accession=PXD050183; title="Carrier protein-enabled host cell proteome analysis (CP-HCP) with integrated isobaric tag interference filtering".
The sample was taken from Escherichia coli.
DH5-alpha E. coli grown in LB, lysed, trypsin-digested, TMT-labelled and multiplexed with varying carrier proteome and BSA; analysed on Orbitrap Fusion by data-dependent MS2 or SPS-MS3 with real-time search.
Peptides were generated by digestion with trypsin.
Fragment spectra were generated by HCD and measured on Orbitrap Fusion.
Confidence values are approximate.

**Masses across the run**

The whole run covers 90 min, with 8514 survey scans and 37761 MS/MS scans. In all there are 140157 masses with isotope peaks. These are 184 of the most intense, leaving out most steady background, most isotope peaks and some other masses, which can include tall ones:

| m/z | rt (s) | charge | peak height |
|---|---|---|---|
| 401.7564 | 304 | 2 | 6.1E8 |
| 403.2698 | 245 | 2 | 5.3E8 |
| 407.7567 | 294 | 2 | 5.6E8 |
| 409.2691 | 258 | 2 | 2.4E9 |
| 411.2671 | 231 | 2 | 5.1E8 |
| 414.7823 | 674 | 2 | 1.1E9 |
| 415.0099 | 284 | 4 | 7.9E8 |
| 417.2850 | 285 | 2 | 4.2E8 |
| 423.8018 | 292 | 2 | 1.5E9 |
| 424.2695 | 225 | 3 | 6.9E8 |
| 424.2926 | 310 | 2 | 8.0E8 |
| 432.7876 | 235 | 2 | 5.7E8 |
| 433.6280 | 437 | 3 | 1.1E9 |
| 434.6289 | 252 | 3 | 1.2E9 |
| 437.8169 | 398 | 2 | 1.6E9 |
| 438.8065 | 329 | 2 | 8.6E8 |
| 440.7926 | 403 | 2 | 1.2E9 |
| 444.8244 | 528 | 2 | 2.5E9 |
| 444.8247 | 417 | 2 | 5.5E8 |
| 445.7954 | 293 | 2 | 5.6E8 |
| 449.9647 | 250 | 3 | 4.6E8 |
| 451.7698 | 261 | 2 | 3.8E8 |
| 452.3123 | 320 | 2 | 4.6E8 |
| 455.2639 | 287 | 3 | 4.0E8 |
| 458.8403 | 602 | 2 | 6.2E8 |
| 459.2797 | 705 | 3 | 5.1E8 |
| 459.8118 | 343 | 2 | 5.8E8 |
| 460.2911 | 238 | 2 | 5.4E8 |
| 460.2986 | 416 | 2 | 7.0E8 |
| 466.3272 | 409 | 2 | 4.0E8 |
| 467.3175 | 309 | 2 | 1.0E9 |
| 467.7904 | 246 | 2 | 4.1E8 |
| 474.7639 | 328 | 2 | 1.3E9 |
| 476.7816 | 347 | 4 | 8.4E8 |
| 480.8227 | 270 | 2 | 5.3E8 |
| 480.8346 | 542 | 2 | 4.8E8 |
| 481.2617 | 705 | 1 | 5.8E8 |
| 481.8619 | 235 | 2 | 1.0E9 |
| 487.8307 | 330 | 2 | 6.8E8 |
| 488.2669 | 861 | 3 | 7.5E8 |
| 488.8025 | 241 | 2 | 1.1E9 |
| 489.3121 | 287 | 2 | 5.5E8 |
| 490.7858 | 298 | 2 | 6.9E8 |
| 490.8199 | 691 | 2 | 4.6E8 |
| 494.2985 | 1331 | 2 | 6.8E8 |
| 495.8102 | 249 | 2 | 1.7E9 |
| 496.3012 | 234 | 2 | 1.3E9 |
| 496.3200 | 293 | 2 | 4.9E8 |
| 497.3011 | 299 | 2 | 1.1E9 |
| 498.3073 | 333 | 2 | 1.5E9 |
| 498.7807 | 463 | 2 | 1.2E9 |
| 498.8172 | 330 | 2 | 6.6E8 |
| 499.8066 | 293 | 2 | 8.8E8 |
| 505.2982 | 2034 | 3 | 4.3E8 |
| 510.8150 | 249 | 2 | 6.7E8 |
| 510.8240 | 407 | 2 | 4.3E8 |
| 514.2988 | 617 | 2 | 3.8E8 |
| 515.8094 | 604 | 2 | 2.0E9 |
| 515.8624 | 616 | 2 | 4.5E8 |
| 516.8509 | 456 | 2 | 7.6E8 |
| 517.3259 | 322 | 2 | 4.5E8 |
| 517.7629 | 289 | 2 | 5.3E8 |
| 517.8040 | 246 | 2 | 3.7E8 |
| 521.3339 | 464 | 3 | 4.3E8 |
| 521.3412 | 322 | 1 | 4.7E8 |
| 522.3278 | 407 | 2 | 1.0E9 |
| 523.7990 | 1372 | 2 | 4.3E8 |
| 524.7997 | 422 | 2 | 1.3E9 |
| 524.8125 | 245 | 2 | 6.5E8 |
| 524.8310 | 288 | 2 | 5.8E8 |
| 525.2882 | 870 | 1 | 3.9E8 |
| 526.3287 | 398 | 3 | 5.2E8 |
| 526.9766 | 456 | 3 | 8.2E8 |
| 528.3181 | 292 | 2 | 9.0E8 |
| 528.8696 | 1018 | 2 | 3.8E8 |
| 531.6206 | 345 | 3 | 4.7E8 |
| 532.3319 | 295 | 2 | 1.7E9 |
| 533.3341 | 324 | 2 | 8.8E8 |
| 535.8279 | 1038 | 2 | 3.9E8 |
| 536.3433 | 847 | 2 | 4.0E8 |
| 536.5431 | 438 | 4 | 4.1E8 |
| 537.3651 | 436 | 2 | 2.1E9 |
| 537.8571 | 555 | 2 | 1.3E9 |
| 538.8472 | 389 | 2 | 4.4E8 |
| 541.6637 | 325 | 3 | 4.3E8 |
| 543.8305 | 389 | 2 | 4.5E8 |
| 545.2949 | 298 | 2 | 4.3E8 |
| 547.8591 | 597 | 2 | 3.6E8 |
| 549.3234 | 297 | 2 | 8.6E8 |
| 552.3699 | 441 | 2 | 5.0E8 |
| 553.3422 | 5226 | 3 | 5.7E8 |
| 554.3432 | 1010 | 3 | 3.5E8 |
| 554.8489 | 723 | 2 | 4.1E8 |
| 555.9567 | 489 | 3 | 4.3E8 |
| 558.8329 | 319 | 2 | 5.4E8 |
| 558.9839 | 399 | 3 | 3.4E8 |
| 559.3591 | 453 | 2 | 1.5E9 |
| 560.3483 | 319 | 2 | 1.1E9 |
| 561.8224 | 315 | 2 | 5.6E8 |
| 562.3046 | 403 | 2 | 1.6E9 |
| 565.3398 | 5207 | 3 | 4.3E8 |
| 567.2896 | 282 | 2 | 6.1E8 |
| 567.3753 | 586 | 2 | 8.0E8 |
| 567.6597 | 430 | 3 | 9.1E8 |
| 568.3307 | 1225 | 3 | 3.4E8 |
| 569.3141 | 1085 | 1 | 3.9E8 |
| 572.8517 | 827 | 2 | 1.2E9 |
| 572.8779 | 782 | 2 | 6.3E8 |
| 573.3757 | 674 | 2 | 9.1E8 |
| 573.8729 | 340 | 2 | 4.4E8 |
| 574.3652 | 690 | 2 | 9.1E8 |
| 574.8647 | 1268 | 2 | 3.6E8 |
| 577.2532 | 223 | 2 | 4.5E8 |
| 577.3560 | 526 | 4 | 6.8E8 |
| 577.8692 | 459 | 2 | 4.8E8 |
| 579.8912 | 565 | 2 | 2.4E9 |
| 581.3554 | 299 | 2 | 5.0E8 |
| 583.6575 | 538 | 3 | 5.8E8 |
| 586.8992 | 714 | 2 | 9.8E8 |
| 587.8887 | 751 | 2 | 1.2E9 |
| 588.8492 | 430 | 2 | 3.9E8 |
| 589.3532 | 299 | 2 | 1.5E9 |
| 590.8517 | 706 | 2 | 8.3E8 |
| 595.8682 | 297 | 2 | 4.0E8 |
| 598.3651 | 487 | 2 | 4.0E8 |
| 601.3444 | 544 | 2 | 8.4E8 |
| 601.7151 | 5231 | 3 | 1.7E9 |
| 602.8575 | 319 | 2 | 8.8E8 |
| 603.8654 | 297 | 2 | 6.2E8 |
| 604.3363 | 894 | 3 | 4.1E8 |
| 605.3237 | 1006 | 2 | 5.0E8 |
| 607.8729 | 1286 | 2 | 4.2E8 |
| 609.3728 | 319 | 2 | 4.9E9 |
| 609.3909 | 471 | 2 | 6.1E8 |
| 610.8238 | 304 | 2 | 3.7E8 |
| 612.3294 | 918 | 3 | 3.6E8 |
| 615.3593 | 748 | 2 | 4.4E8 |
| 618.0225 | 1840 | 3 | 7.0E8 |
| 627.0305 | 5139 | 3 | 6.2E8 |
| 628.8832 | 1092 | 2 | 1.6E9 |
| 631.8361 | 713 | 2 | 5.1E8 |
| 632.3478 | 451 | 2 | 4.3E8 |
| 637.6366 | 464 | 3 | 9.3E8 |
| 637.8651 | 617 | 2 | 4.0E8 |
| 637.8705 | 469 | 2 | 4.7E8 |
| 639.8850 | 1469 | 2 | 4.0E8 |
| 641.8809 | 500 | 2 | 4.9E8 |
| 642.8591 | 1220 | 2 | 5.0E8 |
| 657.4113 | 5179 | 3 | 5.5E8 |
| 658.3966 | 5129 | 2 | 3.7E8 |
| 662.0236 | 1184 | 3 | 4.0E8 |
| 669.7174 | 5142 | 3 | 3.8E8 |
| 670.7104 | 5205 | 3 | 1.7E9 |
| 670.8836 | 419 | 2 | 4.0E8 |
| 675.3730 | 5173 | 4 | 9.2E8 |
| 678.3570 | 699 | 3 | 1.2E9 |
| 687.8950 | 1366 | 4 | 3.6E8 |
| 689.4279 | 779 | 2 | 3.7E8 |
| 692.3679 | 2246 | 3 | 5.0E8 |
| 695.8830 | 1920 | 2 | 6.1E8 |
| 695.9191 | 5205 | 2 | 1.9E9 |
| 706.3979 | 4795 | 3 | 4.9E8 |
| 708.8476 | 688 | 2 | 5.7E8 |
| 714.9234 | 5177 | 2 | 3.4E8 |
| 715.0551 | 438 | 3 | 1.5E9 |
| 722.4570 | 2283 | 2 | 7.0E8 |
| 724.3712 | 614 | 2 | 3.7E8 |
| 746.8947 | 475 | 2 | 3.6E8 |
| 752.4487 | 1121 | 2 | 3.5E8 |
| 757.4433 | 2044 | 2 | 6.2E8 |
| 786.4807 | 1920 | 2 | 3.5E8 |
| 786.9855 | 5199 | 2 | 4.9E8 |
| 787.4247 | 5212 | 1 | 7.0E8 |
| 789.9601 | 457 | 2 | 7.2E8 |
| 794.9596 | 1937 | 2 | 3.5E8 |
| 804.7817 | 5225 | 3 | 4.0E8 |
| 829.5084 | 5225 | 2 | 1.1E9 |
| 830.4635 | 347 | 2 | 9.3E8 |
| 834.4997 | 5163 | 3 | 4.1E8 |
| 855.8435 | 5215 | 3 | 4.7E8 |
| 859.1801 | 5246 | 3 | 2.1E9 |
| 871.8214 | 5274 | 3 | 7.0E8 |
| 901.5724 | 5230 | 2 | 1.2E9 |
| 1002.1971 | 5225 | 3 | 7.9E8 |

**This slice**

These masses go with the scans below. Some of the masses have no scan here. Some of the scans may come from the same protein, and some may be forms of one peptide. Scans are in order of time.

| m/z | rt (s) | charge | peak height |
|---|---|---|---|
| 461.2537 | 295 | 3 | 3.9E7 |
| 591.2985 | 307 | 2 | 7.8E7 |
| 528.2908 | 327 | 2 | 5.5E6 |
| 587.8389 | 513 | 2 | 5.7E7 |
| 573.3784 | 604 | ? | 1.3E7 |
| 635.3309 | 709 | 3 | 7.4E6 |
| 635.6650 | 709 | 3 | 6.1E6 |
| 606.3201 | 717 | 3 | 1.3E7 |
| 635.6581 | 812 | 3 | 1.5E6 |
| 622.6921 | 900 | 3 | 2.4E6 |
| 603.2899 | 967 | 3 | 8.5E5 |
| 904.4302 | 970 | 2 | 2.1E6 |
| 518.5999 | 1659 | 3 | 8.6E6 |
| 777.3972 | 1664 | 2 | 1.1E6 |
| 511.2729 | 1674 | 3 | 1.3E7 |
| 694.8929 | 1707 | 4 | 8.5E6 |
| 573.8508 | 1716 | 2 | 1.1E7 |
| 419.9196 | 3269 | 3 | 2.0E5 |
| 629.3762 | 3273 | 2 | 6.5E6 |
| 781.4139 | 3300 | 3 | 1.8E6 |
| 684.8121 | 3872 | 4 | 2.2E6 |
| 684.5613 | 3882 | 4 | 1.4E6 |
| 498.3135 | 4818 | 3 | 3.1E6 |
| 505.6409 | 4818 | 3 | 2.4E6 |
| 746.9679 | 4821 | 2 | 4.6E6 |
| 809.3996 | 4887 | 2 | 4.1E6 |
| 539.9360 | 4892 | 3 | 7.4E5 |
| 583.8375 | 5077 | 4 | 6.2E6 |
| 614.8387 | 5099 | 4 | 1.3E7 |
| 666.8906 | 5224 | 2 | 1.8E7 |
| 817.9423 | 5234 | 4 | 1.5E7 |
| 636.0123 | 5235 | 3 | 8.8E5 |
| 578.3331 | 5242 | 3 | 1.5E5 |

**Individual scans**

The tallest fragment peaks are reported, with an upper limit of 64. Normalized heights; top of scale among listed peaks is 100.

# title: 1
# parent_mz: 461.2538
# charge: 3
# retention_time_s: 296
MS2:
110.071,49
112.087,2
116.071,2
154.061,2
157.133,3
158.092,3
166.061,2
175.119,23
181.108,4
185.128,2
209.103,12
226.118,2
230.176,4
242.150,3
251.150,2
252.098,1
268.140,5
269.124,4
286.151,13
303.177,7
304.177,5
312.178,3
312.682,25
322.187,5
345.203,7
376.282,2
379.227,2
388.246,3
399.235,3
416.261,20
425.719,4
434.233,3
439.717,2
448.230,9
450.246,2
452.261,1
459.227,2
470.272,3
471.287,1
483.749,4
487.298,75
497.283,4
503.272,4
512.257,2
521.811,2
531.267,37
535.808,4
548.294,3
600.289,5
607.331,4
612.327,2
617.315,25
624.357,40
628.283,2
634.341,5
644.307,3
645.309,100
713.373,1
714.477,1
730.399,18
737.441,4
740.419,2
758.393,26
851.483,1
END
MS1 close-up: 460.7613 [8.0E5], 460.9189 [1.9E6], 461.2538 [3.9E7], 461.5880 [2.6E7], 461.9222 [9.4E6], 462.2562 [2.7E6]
Annotated peaks:
ion	m/z
b4	645.309
y4	487.298
imm. H	110.071
y5	624.357
b5	758.393
y5^2	312.682
y1	175.119
y3	416.261
y2-NH3	286.151
internal HA	209.103
b6^2	448.230
y2	303.177
internal IHA	322.187
b7^2	483.749
y5-NH3	607.331
internal HA-CO	181.108
y6	737.441
internal AI-CO	157.133
y1-NH3	158.092
y4-NH3	470.272
y3-NH3	399.235
internal IQ	242.150
internal HAIQ	450.246
internal AI	185.128
internal IH	251.150
b6-NH3^2	439.717
b4-NH3	628.283
imm. R-NH3	112.087
y7	851.483
Ranked matches:
1. [TMT6plex]-DDANIHAIQR | secure, 99%

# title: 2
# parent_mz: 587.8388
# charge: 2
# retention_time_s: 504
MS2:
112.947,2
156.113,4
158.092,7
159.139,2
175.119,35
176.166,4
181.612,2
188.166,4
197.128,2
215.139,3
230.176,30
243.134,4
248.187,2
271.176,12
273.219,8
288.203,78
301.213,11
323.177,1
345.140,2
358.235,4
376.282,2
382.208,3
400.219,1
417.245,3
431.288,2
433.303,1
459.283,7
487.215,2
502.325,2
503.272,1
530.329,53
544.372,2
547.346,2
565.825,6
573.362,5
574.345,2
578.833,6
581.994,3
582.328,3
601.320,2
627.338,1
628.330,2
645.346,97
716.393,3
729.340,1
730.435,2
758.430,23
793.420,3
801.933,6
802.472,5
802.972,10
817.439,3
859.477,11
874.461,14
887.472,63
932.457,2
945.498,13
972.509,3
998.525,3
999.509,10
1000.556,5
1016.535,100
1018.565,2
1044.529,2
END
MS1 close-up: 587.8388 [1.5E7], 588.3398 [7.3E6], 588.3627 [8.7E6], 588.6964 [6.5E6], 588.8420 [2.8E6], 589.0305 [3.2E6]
Annotated peaks:
ion	m/z
b5	645.346
y2	288.203
b7	887.472
y4	530.329
y1	175.119
b6	758.430
y8	874.461
y2-NH3	271.176
a7	859.477
b3	459.283
y1-NH3	158.092
p-H2O^2	578.833
b8	1000.556
b2	358.235
internal IE	243.134
internal IE-CO	215.139
y6	716.393
y7	817.439
y3	417.245
a3	431.288
internal GTAD	345.140
y5-NH3	628.330
y3-NH3	400.219
y5^2	323.177
b5-H2O	627.338
Ranked matches:
1. [TMT6plex]-AGTADIEIR | secure, 99%

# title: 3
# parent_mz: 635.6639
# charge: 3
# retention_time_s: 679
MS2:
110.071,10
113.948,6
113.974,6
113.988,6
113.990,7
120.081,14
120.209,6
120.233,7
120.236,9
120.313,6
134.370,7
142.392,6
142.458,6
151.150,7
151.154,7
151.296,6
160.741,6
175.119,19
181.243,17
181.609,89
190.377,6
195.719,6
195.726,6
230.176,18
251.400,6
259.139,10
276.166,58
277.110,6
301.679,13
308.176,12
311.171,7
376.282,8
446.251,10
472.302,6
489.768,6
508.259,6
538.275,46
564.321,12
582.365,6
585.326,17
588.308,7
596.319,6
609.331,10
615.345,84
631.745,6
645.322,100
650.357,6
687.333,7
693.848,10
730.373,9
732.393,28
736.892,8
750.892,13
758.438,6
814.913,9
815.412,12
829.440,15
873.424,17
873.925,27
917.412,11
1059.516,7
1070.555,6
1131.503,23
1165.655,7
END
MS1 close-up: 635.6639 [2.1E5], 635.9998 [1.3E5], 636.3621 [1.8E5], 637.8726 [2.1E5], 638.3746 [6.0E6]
Annotated peaks:
ion	m/z
b9^2	645.322
y5	615.345
y2	276.166
b7^2	538.275
b4-NH3	732.393
y1	175.119
b3-NH3	585.326
y7	829.440
imm. F	120.081
b3^2	301.679
b12^2+i	815.412
y5^2	308.176
b10^2	693.848
y2-NH3	259.139
b2	446.251
y6	730.373
b12^2	814.913
Ranked matches:
1. [TMT6plex]-SERFPNDVDPIETR with an M+1 precursor | probable, 90%

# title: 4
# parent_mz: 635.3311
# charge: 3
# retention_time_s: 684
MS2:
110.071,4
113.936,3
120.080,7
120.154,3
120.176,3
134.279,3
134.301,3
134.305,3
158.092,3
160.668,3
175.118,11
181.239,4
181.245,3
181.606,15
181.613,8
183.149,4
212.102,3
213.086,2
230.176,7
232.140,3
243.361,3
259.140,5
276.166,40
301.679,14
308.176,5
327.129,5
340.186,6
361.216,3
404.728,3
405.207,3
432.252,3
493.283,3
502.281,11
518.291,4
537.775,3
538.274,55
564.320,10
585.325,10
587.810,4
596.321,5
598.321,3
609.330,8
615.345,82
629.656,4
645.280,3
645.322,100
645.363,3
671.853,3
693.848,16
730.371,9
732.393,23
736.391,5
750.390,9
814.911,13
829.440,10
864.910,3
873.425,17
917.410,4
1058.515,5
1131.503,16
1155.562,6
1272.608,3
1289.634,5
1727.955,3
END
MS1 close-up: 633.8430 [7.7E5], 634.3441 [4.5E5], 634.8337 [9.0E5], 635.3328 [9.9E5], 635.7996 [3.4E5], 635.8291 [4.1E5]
Annotated peaks:
ion	m/z
b9^2	645.322
y5	615.345
b7^2	538.274
y2	276.166
b4-NH3	732.393
b10^2	693.848
b3^2	301.679
b12^2	814.911
y1	175.118
b3-NH3	585.325
y7	829.440
y6	730.371
b11^2	750.390
imm. F	120.080
y10	1155.562
internal PIE	340.186
b9	1289.634
y2-NH3	259.140
y9	1058.515
y5^2	308.176
internal PND	327.129
p-NH3^3	629.656
y4	518.291
b8^2	587.810
y3	405.207
internal PN	212.102
y5-NH3	598.321
y1-NH3	158.092
b9-NH3	1272.608
internal DP	213.086
Ranked matches:
1. [TMT6plex]-SERFPNDVDPIETR | secure, 99%

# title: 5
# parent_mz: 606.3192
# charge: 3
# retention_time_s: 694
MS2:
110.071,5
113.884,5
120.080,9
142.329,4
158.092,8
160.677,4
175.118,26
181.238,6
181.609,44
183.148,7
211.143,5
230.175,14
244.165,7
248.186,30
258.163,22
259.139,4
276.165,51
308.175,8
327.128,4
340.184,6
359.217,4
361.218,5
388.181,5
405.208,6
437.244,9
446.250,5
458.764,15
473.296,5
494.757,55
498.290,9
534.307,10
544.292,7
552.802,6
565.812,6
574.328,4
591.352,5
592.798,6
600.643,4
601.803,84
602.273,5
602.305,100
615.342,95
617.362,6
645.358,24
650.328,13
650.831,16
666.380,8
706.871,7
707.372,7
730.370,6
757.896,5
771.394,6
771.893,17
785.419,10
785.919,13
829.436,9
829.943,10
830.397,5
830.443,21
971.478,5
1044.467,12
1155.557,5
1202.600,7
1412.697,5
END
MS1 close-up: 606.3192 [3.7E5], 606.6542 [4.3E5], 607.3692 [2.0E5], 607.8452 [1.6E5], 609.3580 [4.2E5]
Relative to scan 4, the neutral mass is about 87.04 Da lighter. Shared peaks include scan 4's y1, y2, y3, y5, y5^2, y6, y7 and y10. Shifted by that mass, divided by the ion's charge: scan 4's b3^2 to 258.163 (b2^2 here), b7^2 to 494.757 (b6^2 here), b8^2 to 544.292 (b7^2 here), b9 to 1202.600 (b8 here), b9^2 to 601.803 (b8^2 here).
Annotated peaks:
ion	m/z
b8^2+i	602.305
y5	615.342
b8^2	601.803
b6^2	494.757
y2	276.165
y1	175.118
b3-NH3	645.358
b2^2	258.163
b9^2+i	650.831
b9^2	650.328
b2-NH3	498.290
y7	829.436
imm. F	120.080
b5^2	437.244
y5^2	308.175
y1-NH3	158.092
b10^2+i	707.372
b10^2	706.871
b7^2	544.292
internal PI-CO	183.148
b8	1202.600
b11^2	771.394
y6	730.370
internal PIE	340.184
b8-H2O^2	592.798
y3	405.208
b6-NH3	971.478
internal PI	211.143
y10	1155.557
y3-NH3	388.181
p-NH3^3	600.643
b1	359.217
y2-NH3	259.139
internal PND	327.128
Ranked matches:
1. [TMT6plex]-ERFPNDVDPIETR | secure, 99%

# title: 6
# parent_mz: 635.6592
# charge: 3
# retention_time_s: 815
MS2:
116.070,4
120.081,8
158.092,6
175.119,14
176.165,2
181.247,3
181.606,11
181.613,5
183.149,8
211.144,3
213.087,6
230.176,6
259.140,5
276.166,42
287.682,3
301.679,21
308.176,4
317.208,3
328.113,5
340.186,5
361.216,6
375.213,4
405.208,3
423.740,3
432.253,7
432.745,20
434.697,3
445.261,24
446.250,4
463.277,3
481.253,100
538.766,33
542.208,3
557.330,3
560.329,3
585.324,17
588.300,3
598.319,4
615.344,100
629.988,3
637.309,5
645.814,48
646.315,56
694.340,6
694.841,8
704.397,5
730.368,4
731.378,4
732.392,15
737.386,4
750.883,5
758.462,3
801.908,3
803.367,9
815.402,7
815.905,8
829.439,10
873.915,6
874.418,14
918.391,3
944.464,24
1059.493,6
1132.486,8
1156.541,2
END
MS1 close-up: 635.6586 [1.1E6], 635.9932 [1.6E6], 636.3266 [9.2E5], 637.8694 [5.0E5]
Relative to scan 4, the neutral mass is about 0.98 Da heavier. Recurring here: scan 4's b3^2, y1, y2, y3, y5, y5^2, y6 and y7. Moved by the same mass, divided by the ion's charge: scan 4's b7^2 to 538.766, b8^2 to 588.300, b9^2 to 645.814, b10^2 to 694.340, b11^2 to 750.883.
Annotated peaks:
ion	m/z
b6^2	481.253
y5	615.344
b9^2+i	646.315
b9^2	645.814
y2	276.166
b7^2	538.766
y8	944.464
b3^2	301.679
b3-NH3	585.324
b4-NH3	732.392
y1	175.119
y7	829.439
b12^2+i	815.905
imm. F	120.081
internal PI-CO	183.149
b10^2+i	694.841
b12^2	815.402
b10^2	694.340
internal PN[Deamidated]	213.087
y1-NH3	158.092
y9	1059.493
internal PIE	340.186
b9-NH3^2	637.309
internal PN[Deamidated]D	328.113
y2-NH3	259.140
b11^2	750.883
b4^2	375.213
y5-NH3	598.319
y5^2	308.176
b2	446.250
y6	730.368
y3	405.208
internal PN[Deamidated]DVD	542.208
p-NH3^3	629.988
b1	317.208
b5^2	423.740
b8^2	588.300
internal PI	211.144
y10	1156.541
Ranked matches:
1. [TMT6plex]-SERFPN[Deamidated]DVDPIETR | secure, 99%

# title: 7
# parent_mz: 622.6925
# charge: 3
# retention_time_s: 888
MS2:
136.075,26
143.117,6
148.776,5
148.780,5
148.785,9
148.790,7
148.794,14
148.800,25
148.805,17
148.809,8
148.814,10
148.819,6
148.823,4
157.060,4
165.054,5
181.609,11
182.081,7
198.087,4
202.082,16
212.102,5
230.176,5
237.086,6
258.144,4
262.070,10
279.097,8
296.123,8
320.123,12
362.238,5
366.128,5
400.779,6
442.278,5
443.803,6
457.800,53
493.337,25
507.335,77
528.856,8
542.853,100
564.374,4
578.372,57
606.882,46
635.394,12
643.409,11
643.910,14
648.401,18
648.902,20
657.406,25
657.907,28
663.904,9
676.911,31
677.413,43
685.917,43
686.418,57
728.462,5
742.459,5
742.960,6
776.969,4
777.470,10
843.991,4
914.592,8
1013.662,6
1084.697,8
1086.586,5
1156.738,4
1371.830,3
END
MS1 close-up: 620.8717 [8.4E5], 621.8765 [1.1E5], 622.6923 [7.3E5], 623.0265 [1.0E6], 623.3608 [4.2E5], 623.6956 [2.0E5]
Annotated peaks:
ion	m/z
b7^2	542.853
b6^2	507.335
b8^2	578.372
b11^2+i	686.418
b5^2	457.800
b9^2	606.882
b11-NH3^2	677.413
b11^2	685.917
b11-H2O^2	676.911
b10^2+i	657.907
imm. Y	136.075
b10^2	657.406
b10-H2O^2+i	648.902
b10-H2O^2	648.401
b13-NH3^2	777.470
y2-NH3	279.097
b5	914.592
b7	1084.697
y2	296.123
y1	182.081
b6	1013.662
b12^2+i	742.960
b4^2	400.779
y3-NH3	366.128
b12^2	742.459
b13-H2O^2	776.969
Ranked matches:
1. [TMT6plex]-K[TMT6plex]GGVNVAAGTGISNY | secure, 99%

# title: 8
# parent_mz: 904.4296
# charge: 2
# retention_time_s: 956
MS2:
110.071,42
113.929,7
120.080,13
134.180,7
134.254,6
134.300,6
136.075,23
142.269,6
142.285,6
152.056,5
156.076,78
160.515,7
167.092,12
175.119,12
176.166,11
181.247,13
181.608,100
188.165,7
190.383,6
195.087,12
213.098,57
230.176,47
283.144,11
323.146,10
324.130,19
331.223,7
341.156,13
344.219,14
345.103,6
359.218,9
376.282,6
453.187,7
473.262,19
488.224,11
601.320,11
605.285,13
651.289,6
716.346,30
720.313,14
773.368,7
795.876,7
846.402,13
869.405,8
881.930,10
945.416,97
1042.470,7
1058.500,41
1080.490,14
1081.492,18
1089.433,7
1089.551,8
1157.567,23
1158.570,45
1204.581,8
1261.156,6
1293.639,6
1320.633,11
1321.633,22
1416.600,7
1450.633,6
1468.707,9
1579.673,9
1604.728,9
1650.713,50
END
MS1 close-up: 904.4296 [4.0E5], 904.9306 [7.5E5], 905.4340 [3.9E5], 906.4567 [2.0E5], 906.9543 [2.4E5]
Annotated peaks:
ion	m/z
b7	945.416
y1	156.076
y2	213.098
imm. H	110.071
b8	1058.500
b4	716.346
imm. Y	136.075
b9	1157.567
y3-NH3	324.130
b2	473.262
b1	344.219
y3	341.156
y7-NH3	846.402
imm. F	120.080
y2-H2O	195.087
b10	1320.633
y4	488.224
b3	601.320
y3-H2O	323.146
b5	773.368
y5	651.289
Ranked matches:
1. [TMT6plex]-NEQDGGDLVYFQGH | secure, 99%

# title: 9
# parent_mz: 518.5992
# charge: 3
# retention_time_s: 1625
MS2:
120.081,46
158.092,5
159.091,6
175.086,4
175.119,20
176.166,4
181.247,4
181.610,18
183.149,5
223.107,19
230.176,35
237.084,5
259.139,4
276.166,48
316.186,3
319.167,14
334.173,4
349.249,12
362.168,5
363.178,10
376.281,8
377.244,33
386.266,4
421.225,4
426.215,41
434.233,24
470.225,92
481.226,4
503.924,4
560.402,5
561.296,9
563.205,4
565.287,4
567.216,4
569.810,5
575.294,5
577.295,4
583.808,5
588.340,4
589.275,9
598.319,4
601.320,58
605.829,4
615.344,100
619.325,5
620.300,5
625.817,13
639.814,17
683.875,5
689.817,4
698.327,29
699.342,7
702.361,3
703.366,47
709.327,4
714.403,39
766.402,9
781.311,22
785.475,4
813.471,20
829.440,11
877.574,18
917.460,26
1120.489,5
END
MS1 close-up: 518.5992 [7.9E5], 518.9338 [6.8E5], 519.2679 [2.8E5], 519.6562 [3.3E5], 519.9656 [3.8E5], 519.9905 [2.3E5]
Against scan 5, the neutral mass is about 263.16 Da lighter. Shared peaks include that scan's y1, y2 and y5.
Annotated peaks:
ion	m/z
y5	615.344
y2	276.166
b4	703.366
imm. F	120.081
y7^2	426.215
y1	175.119
y10^2	589.275
y1-NH3	158.092
internal PNDVD[Cation:Na]	563.205
y2-NH3	259.139
y5-NH3	598.319
Ranked matches:
1. [TMT6plex]-FPNDVDPIETR and a sodium ion in place of a proton (+21.982 Da), position not fixed by the fragments | probable, 90%

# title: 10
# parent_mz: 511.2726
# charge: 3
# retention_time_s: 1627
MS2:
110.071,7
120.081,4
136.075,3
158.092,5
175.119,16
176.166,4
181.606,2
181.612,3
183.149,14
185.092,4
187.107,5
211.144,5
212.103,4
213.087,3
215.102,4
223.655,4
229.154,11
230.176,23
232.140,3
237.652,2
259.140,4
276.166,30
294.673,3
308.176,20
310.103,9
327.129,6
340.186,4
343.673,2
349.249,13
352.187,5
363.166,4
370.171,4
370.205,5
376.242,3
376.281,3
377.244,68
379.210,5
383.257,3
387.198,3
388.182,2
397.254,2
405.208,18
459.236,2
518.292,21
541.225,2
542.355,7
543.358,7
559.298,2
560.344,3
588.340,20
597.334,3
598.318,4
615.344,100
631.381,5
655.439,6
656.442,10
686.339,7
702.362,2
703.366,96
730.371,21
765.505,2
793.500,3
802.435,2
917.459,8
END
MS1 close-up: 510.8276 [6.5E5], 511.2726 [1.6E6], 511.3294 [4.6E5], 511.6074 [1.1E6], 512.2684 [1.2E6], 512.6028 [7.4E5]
Against scan 9, this peptide measures about 21.98 Da lighter. Shared peaks include that scan's b4, y1, y2 and y5.
Annotated peaks:
ion	m/z
y5	615.344
b4	703.366
y2	276.166
y6	730.371
y4	518.292
y5^2	308.176
y3	405.208
y1	175.119
internal PI-CO	183.149
b6	917.459
b4-NH3	686.339
internal PND	327.129
internal PI	211.144
internal DV-CO	187.107
y1-NH3	158.092
y5-NH3	598.318
internal PIE	340.186
y2-NH3	259.140
imm. F	120.081
internal DP-CO	185.092
internal DV	215.102
internal PN	212.103
a3	560.344
internal DP	213.087
y5-H2O	597.334
y3-H2O	387.198
y3-NH3	388.182
b5	802.435
internal PNDVD	541.225
Ranked matches:
1. [TMT6plex]-FPNDVDPIETR | secure, 99%

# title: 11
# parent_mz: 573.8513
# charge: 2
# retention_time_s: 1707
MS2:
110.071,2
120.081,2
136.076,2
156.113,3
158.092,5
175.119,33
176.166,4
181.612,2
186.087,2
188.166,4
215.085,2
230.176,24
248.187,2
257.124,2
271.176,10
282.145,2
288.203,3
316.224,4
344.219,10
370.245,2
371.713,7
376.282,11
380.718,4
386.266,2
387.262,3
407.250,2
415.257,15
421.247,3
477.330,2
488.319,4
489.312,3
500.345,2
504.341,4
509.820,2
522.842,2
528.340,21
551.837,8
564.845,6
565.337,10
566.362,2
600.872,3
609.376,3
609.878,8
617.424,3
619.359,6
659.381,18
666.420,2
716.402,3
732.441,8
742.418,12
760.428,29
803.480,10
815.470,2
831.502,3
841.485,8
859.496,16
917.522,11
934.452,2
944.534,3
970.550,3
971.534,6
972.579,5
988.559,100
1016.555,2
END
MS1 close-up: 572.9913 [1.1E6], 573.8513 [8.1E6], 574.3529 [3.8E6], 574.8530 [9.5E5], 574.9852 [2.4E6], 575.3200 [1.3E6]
Annotated peaks:
ion	m/z
y1	175.119
b5	760.428
b3	528.340
b4	659.381
b6	859.496
b2	415.257
b5-H2O	742.418
p-NH3^2	565.337
b1	344.219
y7	803.480
y2-NH3	271.176
b6-H2O	841.485
y6	732.441
y5	619.359
p-H2O^2	564.845
b7	972.579
y1-NH3	158.092
a1	316.224
y4	488.319
a6	831.502
a2	387.262
y2	288.203
a3	500.345
y3-NH3	370.245
Ranked matches:
1. [TMT6plex]-NAIMTVLR | secure, 99%

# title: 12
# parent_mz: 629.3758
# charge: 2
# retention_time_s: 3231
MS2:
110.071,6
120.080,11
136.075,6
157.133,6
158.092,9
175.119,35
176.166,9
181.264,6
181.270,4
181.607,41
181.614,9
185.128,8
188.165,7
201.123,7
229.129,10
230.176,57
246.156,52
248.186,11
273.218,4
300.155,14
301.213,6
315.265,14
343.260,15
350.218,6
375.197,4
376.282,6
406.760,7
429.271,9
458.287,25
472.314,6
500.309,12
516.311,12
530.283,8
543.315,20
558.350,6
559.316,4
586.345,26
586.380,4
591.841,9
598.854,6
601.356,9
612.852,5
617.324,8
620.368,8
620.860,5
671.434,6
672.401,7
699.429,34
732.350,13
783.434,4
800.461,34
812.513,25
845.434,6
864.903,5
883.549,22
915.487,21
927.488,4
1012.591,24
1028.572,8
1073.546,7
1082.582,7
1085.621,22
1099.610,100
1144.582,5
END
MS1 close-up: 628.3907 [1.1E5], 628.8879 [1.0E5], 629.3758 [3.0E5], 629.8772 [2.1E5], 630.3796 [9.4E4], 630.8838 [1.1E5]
Annotated peaks:
ion	m/z
y2	246.156
y1	175.119
b4	699.429
y7	800.461
b3	586.345
b5	812.513
b2	458.287
b7	1012.591
b6	883.549
y8	915.487
b1	343.260
a1	315.265
y2-NH3	229.129
y1-NH3	158.092
internal LA	185.128
p-H2O^2	620.368
y6	672.401
a4	671.434
internal LA-CO	157.133
a3	558.350
p-NH3^2	620.860
y3	375.197
y5	559.316
y7-NH3	783.434
Ranked matches:
1. [TMT6plex]-IDQLLAEAR | secure, 99%

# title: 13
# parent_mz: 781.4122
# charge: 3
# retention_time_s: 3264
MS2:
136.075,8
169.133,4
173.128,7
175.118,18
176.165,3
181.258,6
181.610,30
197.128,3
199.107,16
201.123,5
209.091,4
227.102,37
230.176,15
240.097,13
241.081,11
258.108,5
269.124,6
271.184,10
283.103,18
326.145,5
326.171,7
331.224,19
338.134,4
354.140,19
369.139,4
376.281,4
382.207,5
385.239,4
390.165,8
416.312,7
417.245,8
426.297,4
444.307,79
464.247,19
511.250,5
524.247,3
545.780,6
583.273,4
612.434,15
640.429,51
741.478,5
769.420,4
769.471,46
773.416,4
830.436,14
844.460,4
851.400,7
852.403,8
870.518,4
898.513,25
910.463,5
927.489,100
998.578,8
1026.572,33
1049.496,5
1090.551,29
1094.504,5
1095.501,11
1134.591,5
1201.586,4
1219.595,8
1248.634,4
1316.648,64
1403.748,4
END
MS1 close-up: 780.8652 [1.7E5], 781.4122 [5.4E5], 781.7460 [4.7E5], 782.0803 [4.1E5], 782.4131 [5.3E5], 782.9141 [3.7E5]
Annotated peaks:
ion	m/z
y8	927.489
b2	444.307
y11	1316.648
b4	640.429
b5	769.471
internal PE	227.102
b7	1026.572
y9	1090.551
b6	898.513
y8^2	464.247
y1	175.118
internal PE-CO	199.107
y7	830.436
internal EQ-H2O	240.097
internal PEY	390.165
a7	998.578
y3	417.245
y10	1219.595
imm. Y	136.075
a2	416.312
internal PVE	326.171
internal PGN	269.124
y9^2	545.780
internal PGNLE	511.250
y8-NH3	910.463
internal PGNL	382.207
internal EQ	258.108
internal PE-H2O	209.091
a6	870.518
internal PV-CO	169.133
internal PVEEQ	583.273
y6	773.416
y10-H2O	1201.586
internal PV	197.128
Ranked matches:
1. [TMT6plex]-TIPVEEQPEYPGNLELER | secure, 99%

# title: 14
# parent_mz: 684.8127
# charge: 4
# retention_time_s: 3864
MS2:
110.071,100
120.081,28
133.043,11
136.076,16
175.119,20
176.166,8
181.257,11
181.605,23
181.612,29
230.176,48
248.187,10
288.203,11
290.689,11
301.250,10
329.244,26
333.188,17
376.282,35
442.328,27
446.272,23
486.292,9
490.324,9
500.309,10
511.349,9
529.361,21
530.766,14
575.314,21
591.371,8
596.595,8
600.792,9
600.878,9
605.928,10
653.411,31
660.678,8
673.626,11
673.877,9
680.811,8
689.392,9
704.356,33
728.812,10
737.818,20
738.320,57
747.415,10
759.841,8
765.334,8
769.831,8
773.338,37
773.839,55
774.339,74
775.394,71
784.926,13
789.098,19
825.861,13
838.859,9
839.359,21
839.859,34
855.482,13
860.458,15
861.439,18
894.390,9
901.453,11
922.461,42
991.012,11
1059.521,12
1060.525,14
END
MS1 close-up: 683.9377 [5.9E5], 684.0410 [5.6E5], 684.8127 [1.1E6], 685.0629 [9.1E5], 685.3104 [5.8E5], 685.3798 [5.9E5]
Annotated peaks:
ion	m/z
imm. H	110.071
b13^2+2i	774.339
y7	775.394
b12^2+i	738.320
b13^2+i	773.839
y8	922.461
b13^2	773.338
b14^2+2i	839.859
y6	704.356
imm. F	120.081
b2	442.328
b1	329.244
y4	446.272
y5	575.314
b3	529.361
b14^2+i	839.359
b12^2	737.818
y1	175.119
b6	861.439
y3	333.188
y9+i	1060.525
y9	1059.521
imm. C(cam)	133.043
b12-H2O^2	728.812
b14^2	838.859
b3-H2O	511.349
b4	689.392
y13-H2O^2	759.841
Ranked matches:
1. [TMT6plex]-VLSC[Carbamidomethyl]GN[Deamidated]GGSHC[Carbamidomethyl]DAMHFAEELTGR with an M+1 precursor | probable, 90%

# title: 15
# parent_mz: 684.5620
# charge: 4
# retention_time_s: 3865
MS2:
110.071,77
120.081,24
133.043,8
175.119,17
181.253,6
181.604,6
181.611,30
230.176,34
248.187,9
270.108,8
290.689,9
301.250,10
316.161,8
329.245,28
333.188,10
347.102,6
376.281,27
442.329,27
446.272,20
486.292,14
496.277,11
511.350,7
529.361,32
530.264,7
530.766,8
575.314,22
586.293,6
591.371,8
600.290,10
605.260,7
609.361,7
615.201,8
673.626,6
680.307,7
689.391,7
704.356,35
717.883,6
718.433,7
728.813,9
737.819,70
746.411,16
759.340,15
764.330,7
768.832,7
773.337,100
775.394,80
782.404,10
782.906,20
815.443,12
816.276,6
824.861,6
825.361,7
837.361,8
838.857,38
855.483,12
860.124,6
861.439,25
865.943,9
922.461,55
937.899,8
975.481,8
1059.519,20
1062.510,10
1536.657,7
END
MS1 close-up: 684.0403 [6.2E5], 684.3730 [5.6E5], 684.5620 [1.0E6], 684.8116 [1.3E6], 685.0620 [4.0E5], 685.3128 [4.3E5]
Annotated peaks:
ion	m/z
b13^2	773.337
y7	775.394
imm. H	110.071
b12^2	737.819
y8	922.461
b14^2	838.857
y6	704.356
b3	529.361
b1	329.245
b2	442.329
b6	861.439
imm. F	120.081
y5	575.314
y9	1059.519
y4	446.272
y1	175.119
b5	746.411
b10^2	600.290
y3	333.188
b9	1062.510
a1	301.250
b12-H2O^2	728.813
imm. C(cam)	133.043
y17^2	937.899
y14^2	837.361
y9^2+i	530.766
y3-NH3	316.161
b8	975.481
b13-H2O^2	764.330
b11^2	680.307
b15^3	605.260
y13^2	768.832
y9^2	530.264
b4	689.391
y13	1536.657
b3-H2O	511.350
internal C[Carbamidomethyl]DA	347.102
Ranked matches:
1. [TMT6plex]-VLSC[Carbamidomethyl]GN[Deamidated]GGSHC[Carbamidomethyl]DAMHFAEELTGR | secure, 99%

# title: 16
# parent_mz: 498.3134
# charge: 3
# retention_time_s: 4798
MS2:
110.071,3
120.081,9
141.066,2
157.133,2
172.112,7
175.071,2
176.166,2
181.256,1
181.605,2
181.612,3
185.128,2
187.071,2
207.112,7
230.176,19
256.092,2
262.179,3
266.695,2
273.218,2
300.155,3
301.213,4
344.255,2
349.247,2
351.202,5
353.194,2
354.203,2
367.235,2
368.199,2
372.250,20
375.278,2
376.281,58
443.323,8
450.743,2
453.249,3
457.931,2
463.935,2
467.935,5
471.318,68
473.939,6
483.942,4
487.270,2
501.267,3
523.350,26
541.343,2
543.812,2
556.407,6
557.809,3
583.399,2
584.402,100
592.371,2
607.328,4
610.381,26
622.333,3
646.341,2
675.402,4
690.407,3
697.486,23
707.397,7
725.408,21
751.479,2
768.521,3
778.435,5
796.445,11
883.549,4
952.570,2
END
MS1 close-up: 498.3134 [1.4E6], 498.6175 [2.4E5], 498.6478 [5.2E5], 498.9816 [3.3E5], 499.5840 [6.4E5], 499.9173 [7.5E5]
Annotated peaks:
ion	m/z
b4	584.402
b3	471.318
y1	376.281
y3	610.381
y2	523.350
b5	697.486
y4	725.408
b2	372.250
y5	796.445
imm. F	120.081
a3	443.323
y4-H2O	707.397
a4	556.407
y5-H2O	778.435
b1	301.213
b7	883.549
b6	768.521
y2^2	262.179
internal AD	187.071
a2	344.255
internal LA	185.128
y3-H2O	592.371
b8-H2O	952.570
a1	273.218
y4-H2O^2	354.203
internal LA-CO	157.133
Ranked matches:
1. [TMT6plex]-AAVLLADSFK[TMT6plex] | secure, 99%

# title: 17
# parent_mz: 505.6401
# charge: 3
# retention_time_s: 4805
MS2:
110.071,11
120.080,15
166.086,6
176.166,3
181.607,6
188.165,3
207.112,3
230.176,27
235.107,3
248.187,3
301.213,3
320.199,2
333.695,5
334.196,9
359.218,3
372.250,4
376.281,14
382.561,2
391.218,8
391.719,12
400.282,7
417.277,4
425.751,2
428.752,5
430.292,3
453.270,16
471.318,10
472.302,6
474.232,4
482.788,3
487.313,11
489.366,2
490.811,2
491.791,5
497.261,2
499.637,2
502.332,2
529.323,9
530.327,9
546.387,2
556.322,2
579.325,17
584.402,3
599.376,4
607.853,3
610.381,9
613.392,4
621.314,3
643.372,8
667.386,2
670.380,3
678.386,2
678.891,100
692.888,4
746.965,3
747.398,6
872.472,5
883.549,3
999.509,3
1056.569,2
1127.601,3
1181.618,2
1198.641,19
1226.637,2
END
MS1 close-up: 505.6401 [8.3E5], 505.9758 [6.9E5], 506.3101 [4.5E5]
Annotated peaks:
ion	m/z
imm. F	120.080
y1	376.281
b3	471.318
y3	610.381
y4	747.398
b2	372.250
y9^2	607.853
b4	584.402
b1	301.213
p-H2O^3	499.637
Ranked matches:
1. [TMT6plex]-AAVLLADSFK[TMT6plex] plus a sodium ion in place of a proton (+21.982 Da), site not determined | uncertain, 40%
2. something unlisted | uncertain, 60%

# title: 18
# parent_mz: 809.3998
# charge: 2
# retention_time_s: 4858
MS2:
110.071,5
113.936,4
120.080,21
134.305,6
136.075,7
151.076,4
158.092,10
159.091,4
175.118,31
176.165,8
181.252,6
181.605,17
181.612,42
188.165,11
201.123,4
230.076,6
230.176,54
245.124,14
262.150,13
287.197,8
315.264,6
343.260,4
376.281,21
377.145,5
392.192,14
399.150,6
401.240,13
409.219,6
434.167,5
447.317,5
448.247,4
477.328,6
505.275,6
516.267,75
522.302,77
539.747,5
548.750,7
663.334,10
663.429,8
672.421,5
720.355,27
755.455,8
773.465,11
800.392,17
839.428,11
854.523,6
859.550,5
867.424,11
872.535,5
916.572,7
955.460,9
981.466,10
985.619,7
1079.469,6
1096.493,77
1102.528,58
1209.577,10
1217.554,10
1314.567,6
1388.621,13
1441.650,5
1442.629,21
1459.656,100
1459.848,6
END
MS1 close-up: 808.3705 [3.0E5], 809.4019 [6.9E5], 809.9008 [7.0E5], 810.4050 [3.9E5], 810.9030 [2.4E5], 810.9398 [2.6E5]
Annotated peaks:
ion	m/z
b8	1096.493
y4	522.302
b3	516.267
y9	1102.528
y1	175.118
b5	720.355
imm. F	120.080
p-H2O^2	800.392
y2-NH3	245.124
y3-NH3	392.192
b2	401.240
y2	262.150
a6	839.428
b6	867.424
b7	981.466
y1-NH3	158.092
b9	1209.577
b4	663.334
y10	1217.554
y8	955.460
b1	287.197
y11-NH3	1314.567
internal ND	230.076
b8-NH3	1079.469
y4-NH3	505.275
y3	409.219
internal NDFG	434.167
internal NDF	377.145
Ranked matches:
1. [TMT6plex]-GNDFGFNDIFSR | secure, 99%

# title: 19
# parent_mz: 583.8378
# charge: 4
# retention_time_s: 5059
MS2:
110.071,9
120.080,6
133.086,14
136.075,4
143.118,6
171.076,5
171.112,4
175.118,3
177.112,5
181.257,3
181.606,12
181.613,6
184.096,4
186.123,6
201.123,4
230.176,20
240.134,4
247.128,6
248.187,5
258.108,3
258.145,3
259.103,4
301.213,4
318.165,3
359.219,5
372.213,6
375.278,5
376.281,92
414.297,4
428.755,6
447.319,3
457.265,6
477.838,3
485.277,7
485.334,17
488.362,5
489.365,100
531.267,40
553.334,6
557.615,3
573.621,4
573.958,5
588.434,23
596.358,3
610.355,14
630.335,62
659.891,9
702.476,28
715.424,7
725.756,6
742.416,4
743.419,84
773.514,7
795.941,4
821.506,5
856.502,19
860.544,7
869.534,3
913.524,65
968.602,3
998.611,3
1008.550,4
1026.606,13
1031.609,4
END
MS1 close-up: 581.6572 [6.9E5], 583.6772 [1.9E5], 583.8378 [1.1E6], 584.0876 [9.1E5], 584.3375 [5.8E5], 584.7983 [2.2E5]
Annotated peaks:
ion	m/z
y2	489.365
y1	376.281
b5	743.419
b7	913.524
b4	630.335
b3	531.267
y4	702.476
y3	588.434
b6	856.502
y10^2	610.355
b8	1026.606
y6	860.544
a5	715.424
y5	773.514
internal LG-CO	143.118
b1	359.219
y8	1031.609
internal LG	171.112
internal IS	201.123
internal SGN	259.103
internal GIS-H2O	240.134
a8	998.611
internal GIS	258.145
Ranked matches:
1. [TMT6plex]-EGDVLLGISTSGNSANVIK[TMT6plex] | secure, 99%

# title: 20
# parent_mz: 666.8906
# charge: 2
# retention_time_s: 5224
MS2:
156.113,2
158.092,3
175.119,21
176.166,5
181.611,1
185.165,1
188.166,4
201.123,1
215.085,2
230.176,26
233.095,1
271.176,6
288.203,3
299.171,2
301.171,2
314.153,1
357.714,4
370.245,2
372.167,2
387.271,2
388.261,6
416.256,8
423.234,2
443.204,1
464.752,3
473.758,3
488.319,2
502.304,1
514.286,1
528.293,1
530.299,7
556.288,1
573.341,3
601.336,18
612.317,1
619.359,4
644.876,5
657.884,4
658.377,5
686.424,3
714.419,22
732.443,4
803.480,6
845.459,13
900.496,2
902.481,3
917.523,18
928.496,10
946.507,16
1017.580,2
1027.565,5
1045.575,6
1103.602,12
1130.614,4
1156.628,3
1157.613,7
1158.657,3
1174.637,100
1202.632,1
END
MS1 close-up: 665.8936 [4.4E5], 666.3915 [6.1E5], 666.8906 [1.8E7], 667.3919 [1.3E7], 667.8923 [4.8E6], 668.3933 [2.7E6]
Against scan 11, this peptide measures about 186.08 Da heavier. Recurring here: scan 11's y1, y2, y4, y5, y6 and y7. Shifted by that mass: scan 11's b1 to 530.299 (b2 here), b2 to 601.336 (b3 here), b3 to 714.419 (b4 here), b4 to 845.459 (b5 here), b5 to 946.507 (b6 here).
Annotated peaks:
ion	m/z
b4	714.419
y1	175.119
y8	917.523
b3	601.336
b6	946.507
b5	845.459
b6-H2O	928.496
b1	416.256
b2	530.299
b7	1045.575
y2-NH3	271.176
y7	803.480
a1	388.261
b7-H2O	1027.565
p-NH3^2	658.377
p-H2O^2	657.884
y6	732.443
y5	619.359
a3	573.341
y1-NH3	158.092
y2	288.203
b8	1158.657
y4	488.319
internal MT-H2O	215.085
y8-NH3	900.496
internal NAI	299.171
y3-NH3	370.245
y3	387.271
a7	1017.580
a2	502.304
internal MT	233.095
internal TV	201.123
Ranked matches:
1. [TMT6plex]-WNAIMTVLR | secure, 99%

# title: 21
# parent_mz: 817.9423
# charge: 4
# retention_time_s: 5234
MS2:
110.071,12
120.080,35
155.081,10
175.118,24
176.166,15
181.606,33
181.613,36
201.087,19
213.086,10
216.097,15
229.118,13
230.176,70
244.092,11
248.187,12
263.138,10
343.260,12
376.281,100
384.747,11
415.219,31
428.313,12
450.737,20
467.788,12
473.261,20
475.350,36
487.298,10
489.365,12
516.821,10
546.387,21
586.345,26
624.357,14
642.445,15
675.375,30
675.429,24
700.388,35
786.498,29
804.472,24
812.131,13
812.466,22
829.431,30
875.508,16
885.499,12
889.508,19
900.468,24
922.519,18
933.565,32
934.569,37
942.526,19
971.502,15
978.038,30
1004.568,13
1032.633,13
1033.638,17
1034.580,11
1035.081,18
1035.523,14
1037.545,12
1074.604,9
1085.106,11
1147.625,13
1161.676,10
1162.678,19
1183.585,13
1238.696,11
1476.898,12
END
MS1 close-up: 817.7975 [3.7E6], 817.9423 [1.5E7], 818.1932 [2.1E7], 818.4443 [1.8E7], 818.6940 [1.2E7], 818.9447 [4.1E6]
Compared with scan 1, the neutral mass is about 1887.00 Da heavier. Shared peaks include that scan's y1, y4 and y5.
Annotated peaks:
ion	m/z
imm. F	120.080
b4	700.388
internal AETL	415.219
b5	829.431
y15^2	978.038
b3	586.345
b6	900.468
y1	175.118
b2	473.261
y14^2	942.526
y16^2+i	1035.081
y8	922.519
b7	971.502
y5	624.357
b9-H2O	1183.585
imm. H	110.071
y13^2	885.499
y9	1037.545
y17^2	1085.106
y16^2	1034.580
y4	487.298
Ranked matches:
1. [TMT6plex]-NELNEAAETLANFLK[TMT6plex]DDANIHAIQR | secure, 99%

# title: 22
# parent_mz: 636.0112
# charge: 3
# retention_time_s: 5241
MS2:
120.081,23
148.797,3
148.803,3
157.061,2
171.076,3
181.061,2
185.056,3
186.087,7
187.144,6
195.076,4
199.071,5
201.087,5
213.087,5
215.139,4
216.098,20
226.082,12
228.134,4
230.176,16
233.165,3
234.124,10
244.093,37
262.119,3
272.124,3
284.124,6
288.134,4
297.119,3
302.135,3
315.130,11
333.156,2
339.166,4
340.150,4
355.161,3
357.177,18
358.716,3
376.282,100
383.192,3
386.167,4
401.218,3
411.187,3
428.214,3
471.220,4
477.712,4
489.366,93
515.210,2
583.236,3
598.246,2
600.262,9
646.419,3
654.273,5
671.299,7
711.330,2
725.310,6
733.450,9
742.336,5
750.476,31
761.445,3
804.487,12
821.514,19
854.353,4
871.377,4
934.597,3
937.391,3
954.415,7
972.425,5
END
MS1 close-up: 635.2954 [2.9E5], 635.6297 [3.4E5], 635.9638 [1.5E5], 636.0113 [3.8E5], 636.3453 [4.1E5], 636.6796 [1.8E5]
Annotated peaks:
ion	m/z
b2	244.093
y4	750.476
imm. F	120.081
a2	216.098
y5	821.514
b3	357.177
y5-NH3	804.487
b2-H2O	226.082
internal NEA	315.130
internal NF-CO	234.124
b5	600.262
y4-NH3	733.450
b6	671.299
internal AN	186.087
b9-H2O	954.415
internal TL-CO	187.144
internal AET-H2O	284.124
b7-NH3	725.310
b7	742.336
internal EA	201.087
b6-NH3	654.273
b9	972.425
internal TL	215.139
internal NEAA	386.167
b8	871.377
internal LN	228.134
b4	471.220
b3-NH3	340.150
b8-NH3	854.353
b3-H2O	339.166
internal NF	262.119
internal NEA-H2O	297.119
b5-NH3	583.236
y6	934.597
internal LNEA	428.214
internal AET	302.135
internal EAA	272.124
internal ANF	333.156
Ranked matches:
1. NELNEAAETLANFLK[TMT6plex] | secure, 99%

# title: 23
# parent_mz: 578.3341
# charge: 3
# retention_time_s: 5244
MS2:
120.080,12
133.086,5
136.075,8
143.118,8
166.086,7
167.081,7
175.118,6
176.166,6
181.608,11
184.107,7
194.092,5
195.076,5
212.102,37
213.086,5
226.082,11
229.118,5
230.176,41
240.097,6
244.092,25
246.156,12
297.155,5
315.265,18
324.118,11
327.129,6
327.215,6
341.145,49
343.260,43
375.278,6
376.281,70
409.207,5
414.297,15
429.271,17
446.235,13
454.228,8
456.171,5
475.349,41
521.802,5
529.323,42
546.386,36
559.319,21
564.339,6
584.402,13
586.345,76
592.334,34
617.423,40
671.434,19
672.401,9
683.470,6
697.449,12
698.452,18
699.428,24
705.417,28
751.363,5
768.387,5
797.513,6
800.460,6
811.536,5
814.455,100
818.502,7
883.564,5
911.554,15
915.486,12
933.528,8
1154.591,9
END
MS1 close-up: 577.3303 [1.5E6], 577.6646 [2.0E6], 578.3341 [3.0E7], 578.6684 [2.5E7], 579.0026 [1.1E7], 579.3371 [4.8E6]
Against scan 12, this peptide measures about 475.24 Da heavier. Recurring here: that scan's y1, y2, y5, y6, y7 and y8. Moved by the same mass: scan 12's b1 to 818.502 (b5 here), b2 to 933.528 (b6 here).
Annotated peaks:
ion	m/z
b3	592.334
b4	705.417
y5	559.319
y4	446.235
y2	246.156
y8	915.486
y6	672.401
b6	933.528
imm. Y	136.075
b5	818.502
a3	564.339
y7	800.460
y1	175.118
Ranked matches:
1. [TMT6plex]-AQYLIDQLLAEAR | secure, 99%

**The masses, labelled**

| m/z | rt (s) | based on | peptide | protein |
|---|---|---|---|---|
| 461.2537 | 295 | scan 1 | [TMT6plex]-DDANIHAIQR | gmhA |
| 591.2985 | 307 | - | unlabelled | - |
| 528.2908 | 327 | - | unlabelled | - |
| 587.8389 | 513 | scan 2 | [TMT6plex]-AGTADIEIR | gmhA |
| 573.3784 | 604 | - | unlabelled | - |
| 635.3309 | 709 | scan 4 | [TMT6plex]-SERFPNDVDPIETR | aceE |
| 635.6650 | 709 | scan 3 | [TMT6plex]-SERFPNDVDPIETR with an M+1 precursor | aceE |
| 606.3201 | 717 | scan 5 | [TMT6plex]-ERFPNDVDPIETR | aceE |
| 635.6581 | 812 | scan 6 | [TMT6plex]-SERFPN[Deamidated]DVDPIETR | aceE |
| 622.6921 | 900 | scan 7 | [TMT6plex]-K[TMT6plex]GGVNVAAGTGISNY | aceE |
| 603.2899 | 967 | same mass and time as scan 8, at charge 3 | [TMT6plex]-NEQDGGDLVYFQGH | aceE |
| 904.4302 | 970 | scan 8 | [TMT6plex]-NEQDGGDLVYFQGH | aceE |
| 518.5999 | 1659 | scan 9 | [TMT6plex]-FPNDVDPIETR plus a sodium ion in place of a proton (+21.982 Da), site not determined | aceE |
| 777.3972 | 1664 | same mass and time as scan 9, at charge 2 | [TMT6plex]-FPNDVDPIETR + a sodium ion in place of a proton (+21.982 Da) (site open) | aceE |
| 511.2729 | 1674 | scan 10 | [TMT6plex]-FPNDVDPIETR | aceE |
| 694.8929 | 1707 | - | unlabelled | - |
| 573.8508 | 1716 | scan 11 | [TMT6plex]-NAIMTVLR | aceE |
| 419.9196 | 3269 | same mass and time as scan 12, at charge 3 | [TMT6plex]-IDQLLAEAR | aceE |
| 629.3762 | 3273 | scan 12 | [TMT6plex]-IDQLLAEAR | aceE |
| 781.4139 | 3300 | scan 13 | [TMT6plex]-TIPVEEQPEYPGNLELER | aceE |
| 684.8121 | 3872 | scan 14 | [TMT6plex]-VLSC[Carbamidomethyl]GN[Deamidated]GGSHC[Carbamidomethyl]DAMHFAEELTGR with an M+1 precursor | gmhA |
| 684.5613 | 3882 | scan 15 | [TMT6plex]-VLSC[Carbamidomethyl]GN[Deamidated]GGSHC[Carbamidomethyl]DAMHFAEELTGR | gmhA |
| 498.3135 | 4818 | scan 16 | [TMT6plex]-AAVLLADSFK[TMT6plex] | gmhA |
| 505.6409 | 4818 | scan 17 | [TMT6plex]-AAVLLADSFK[TMT6plex] with a sodium ion in place of a proton (+21.982 Da); the site is not settled (only a guess) | gmhA, if the peptide is right |
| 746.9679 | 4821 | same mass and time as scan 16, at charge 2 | [TMT6plex]-AAVLLADSFK[TMT6plex] | gmhA |
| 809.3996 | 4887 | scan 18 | [TMT6plex]-GNDFGFNDIFSR | gmhA |
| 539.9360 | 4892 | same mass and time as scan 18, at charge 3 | [TMT6plex]-GNDFGFNDIFSR | gmhA |
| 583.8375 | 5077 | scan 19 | [TMT6plex]-EGDVLLGISTSGNSANVIK[TMT6plex] | gmhA |
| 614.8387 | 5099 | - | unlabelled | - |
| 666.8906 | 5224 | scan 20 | [TMT6plex]-WNAIMTVLR | aceE |
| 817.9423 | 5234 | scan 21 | [TMT6plex]-NELNEAAETLANFLK[TMT6plex]DDANIHAIQR | gmhA |
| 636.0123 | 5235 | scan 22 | NELNEAAETLANFLK[TMT6plex] | gmhA |
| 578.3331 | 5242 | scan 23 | [TMT6plex]-AQYLIDQLLAEAR | aceE |

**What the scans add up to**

- Scans 1, 2, 14, 15, 16, 18, 19, 21 and 22: 8 peptides of Phosphoheptose isomerase (gmhA, P63225). These scans cover residues 8-42, 47-69, 92-103, 111-129 and 153-161 of its 192 residues. Scan 17 may belong here too.
- Scans 3, 4, 5, 6, 7, 8, 9, 10, 11, 12, 13, 20 and 23: 10 peptides of Pyruvate dehydrogenase E1 component (aceE, P0AFG9). These scans cover residues 2-15, 33-60, 63-80, 88-96 and 130-143 of its 887 residues.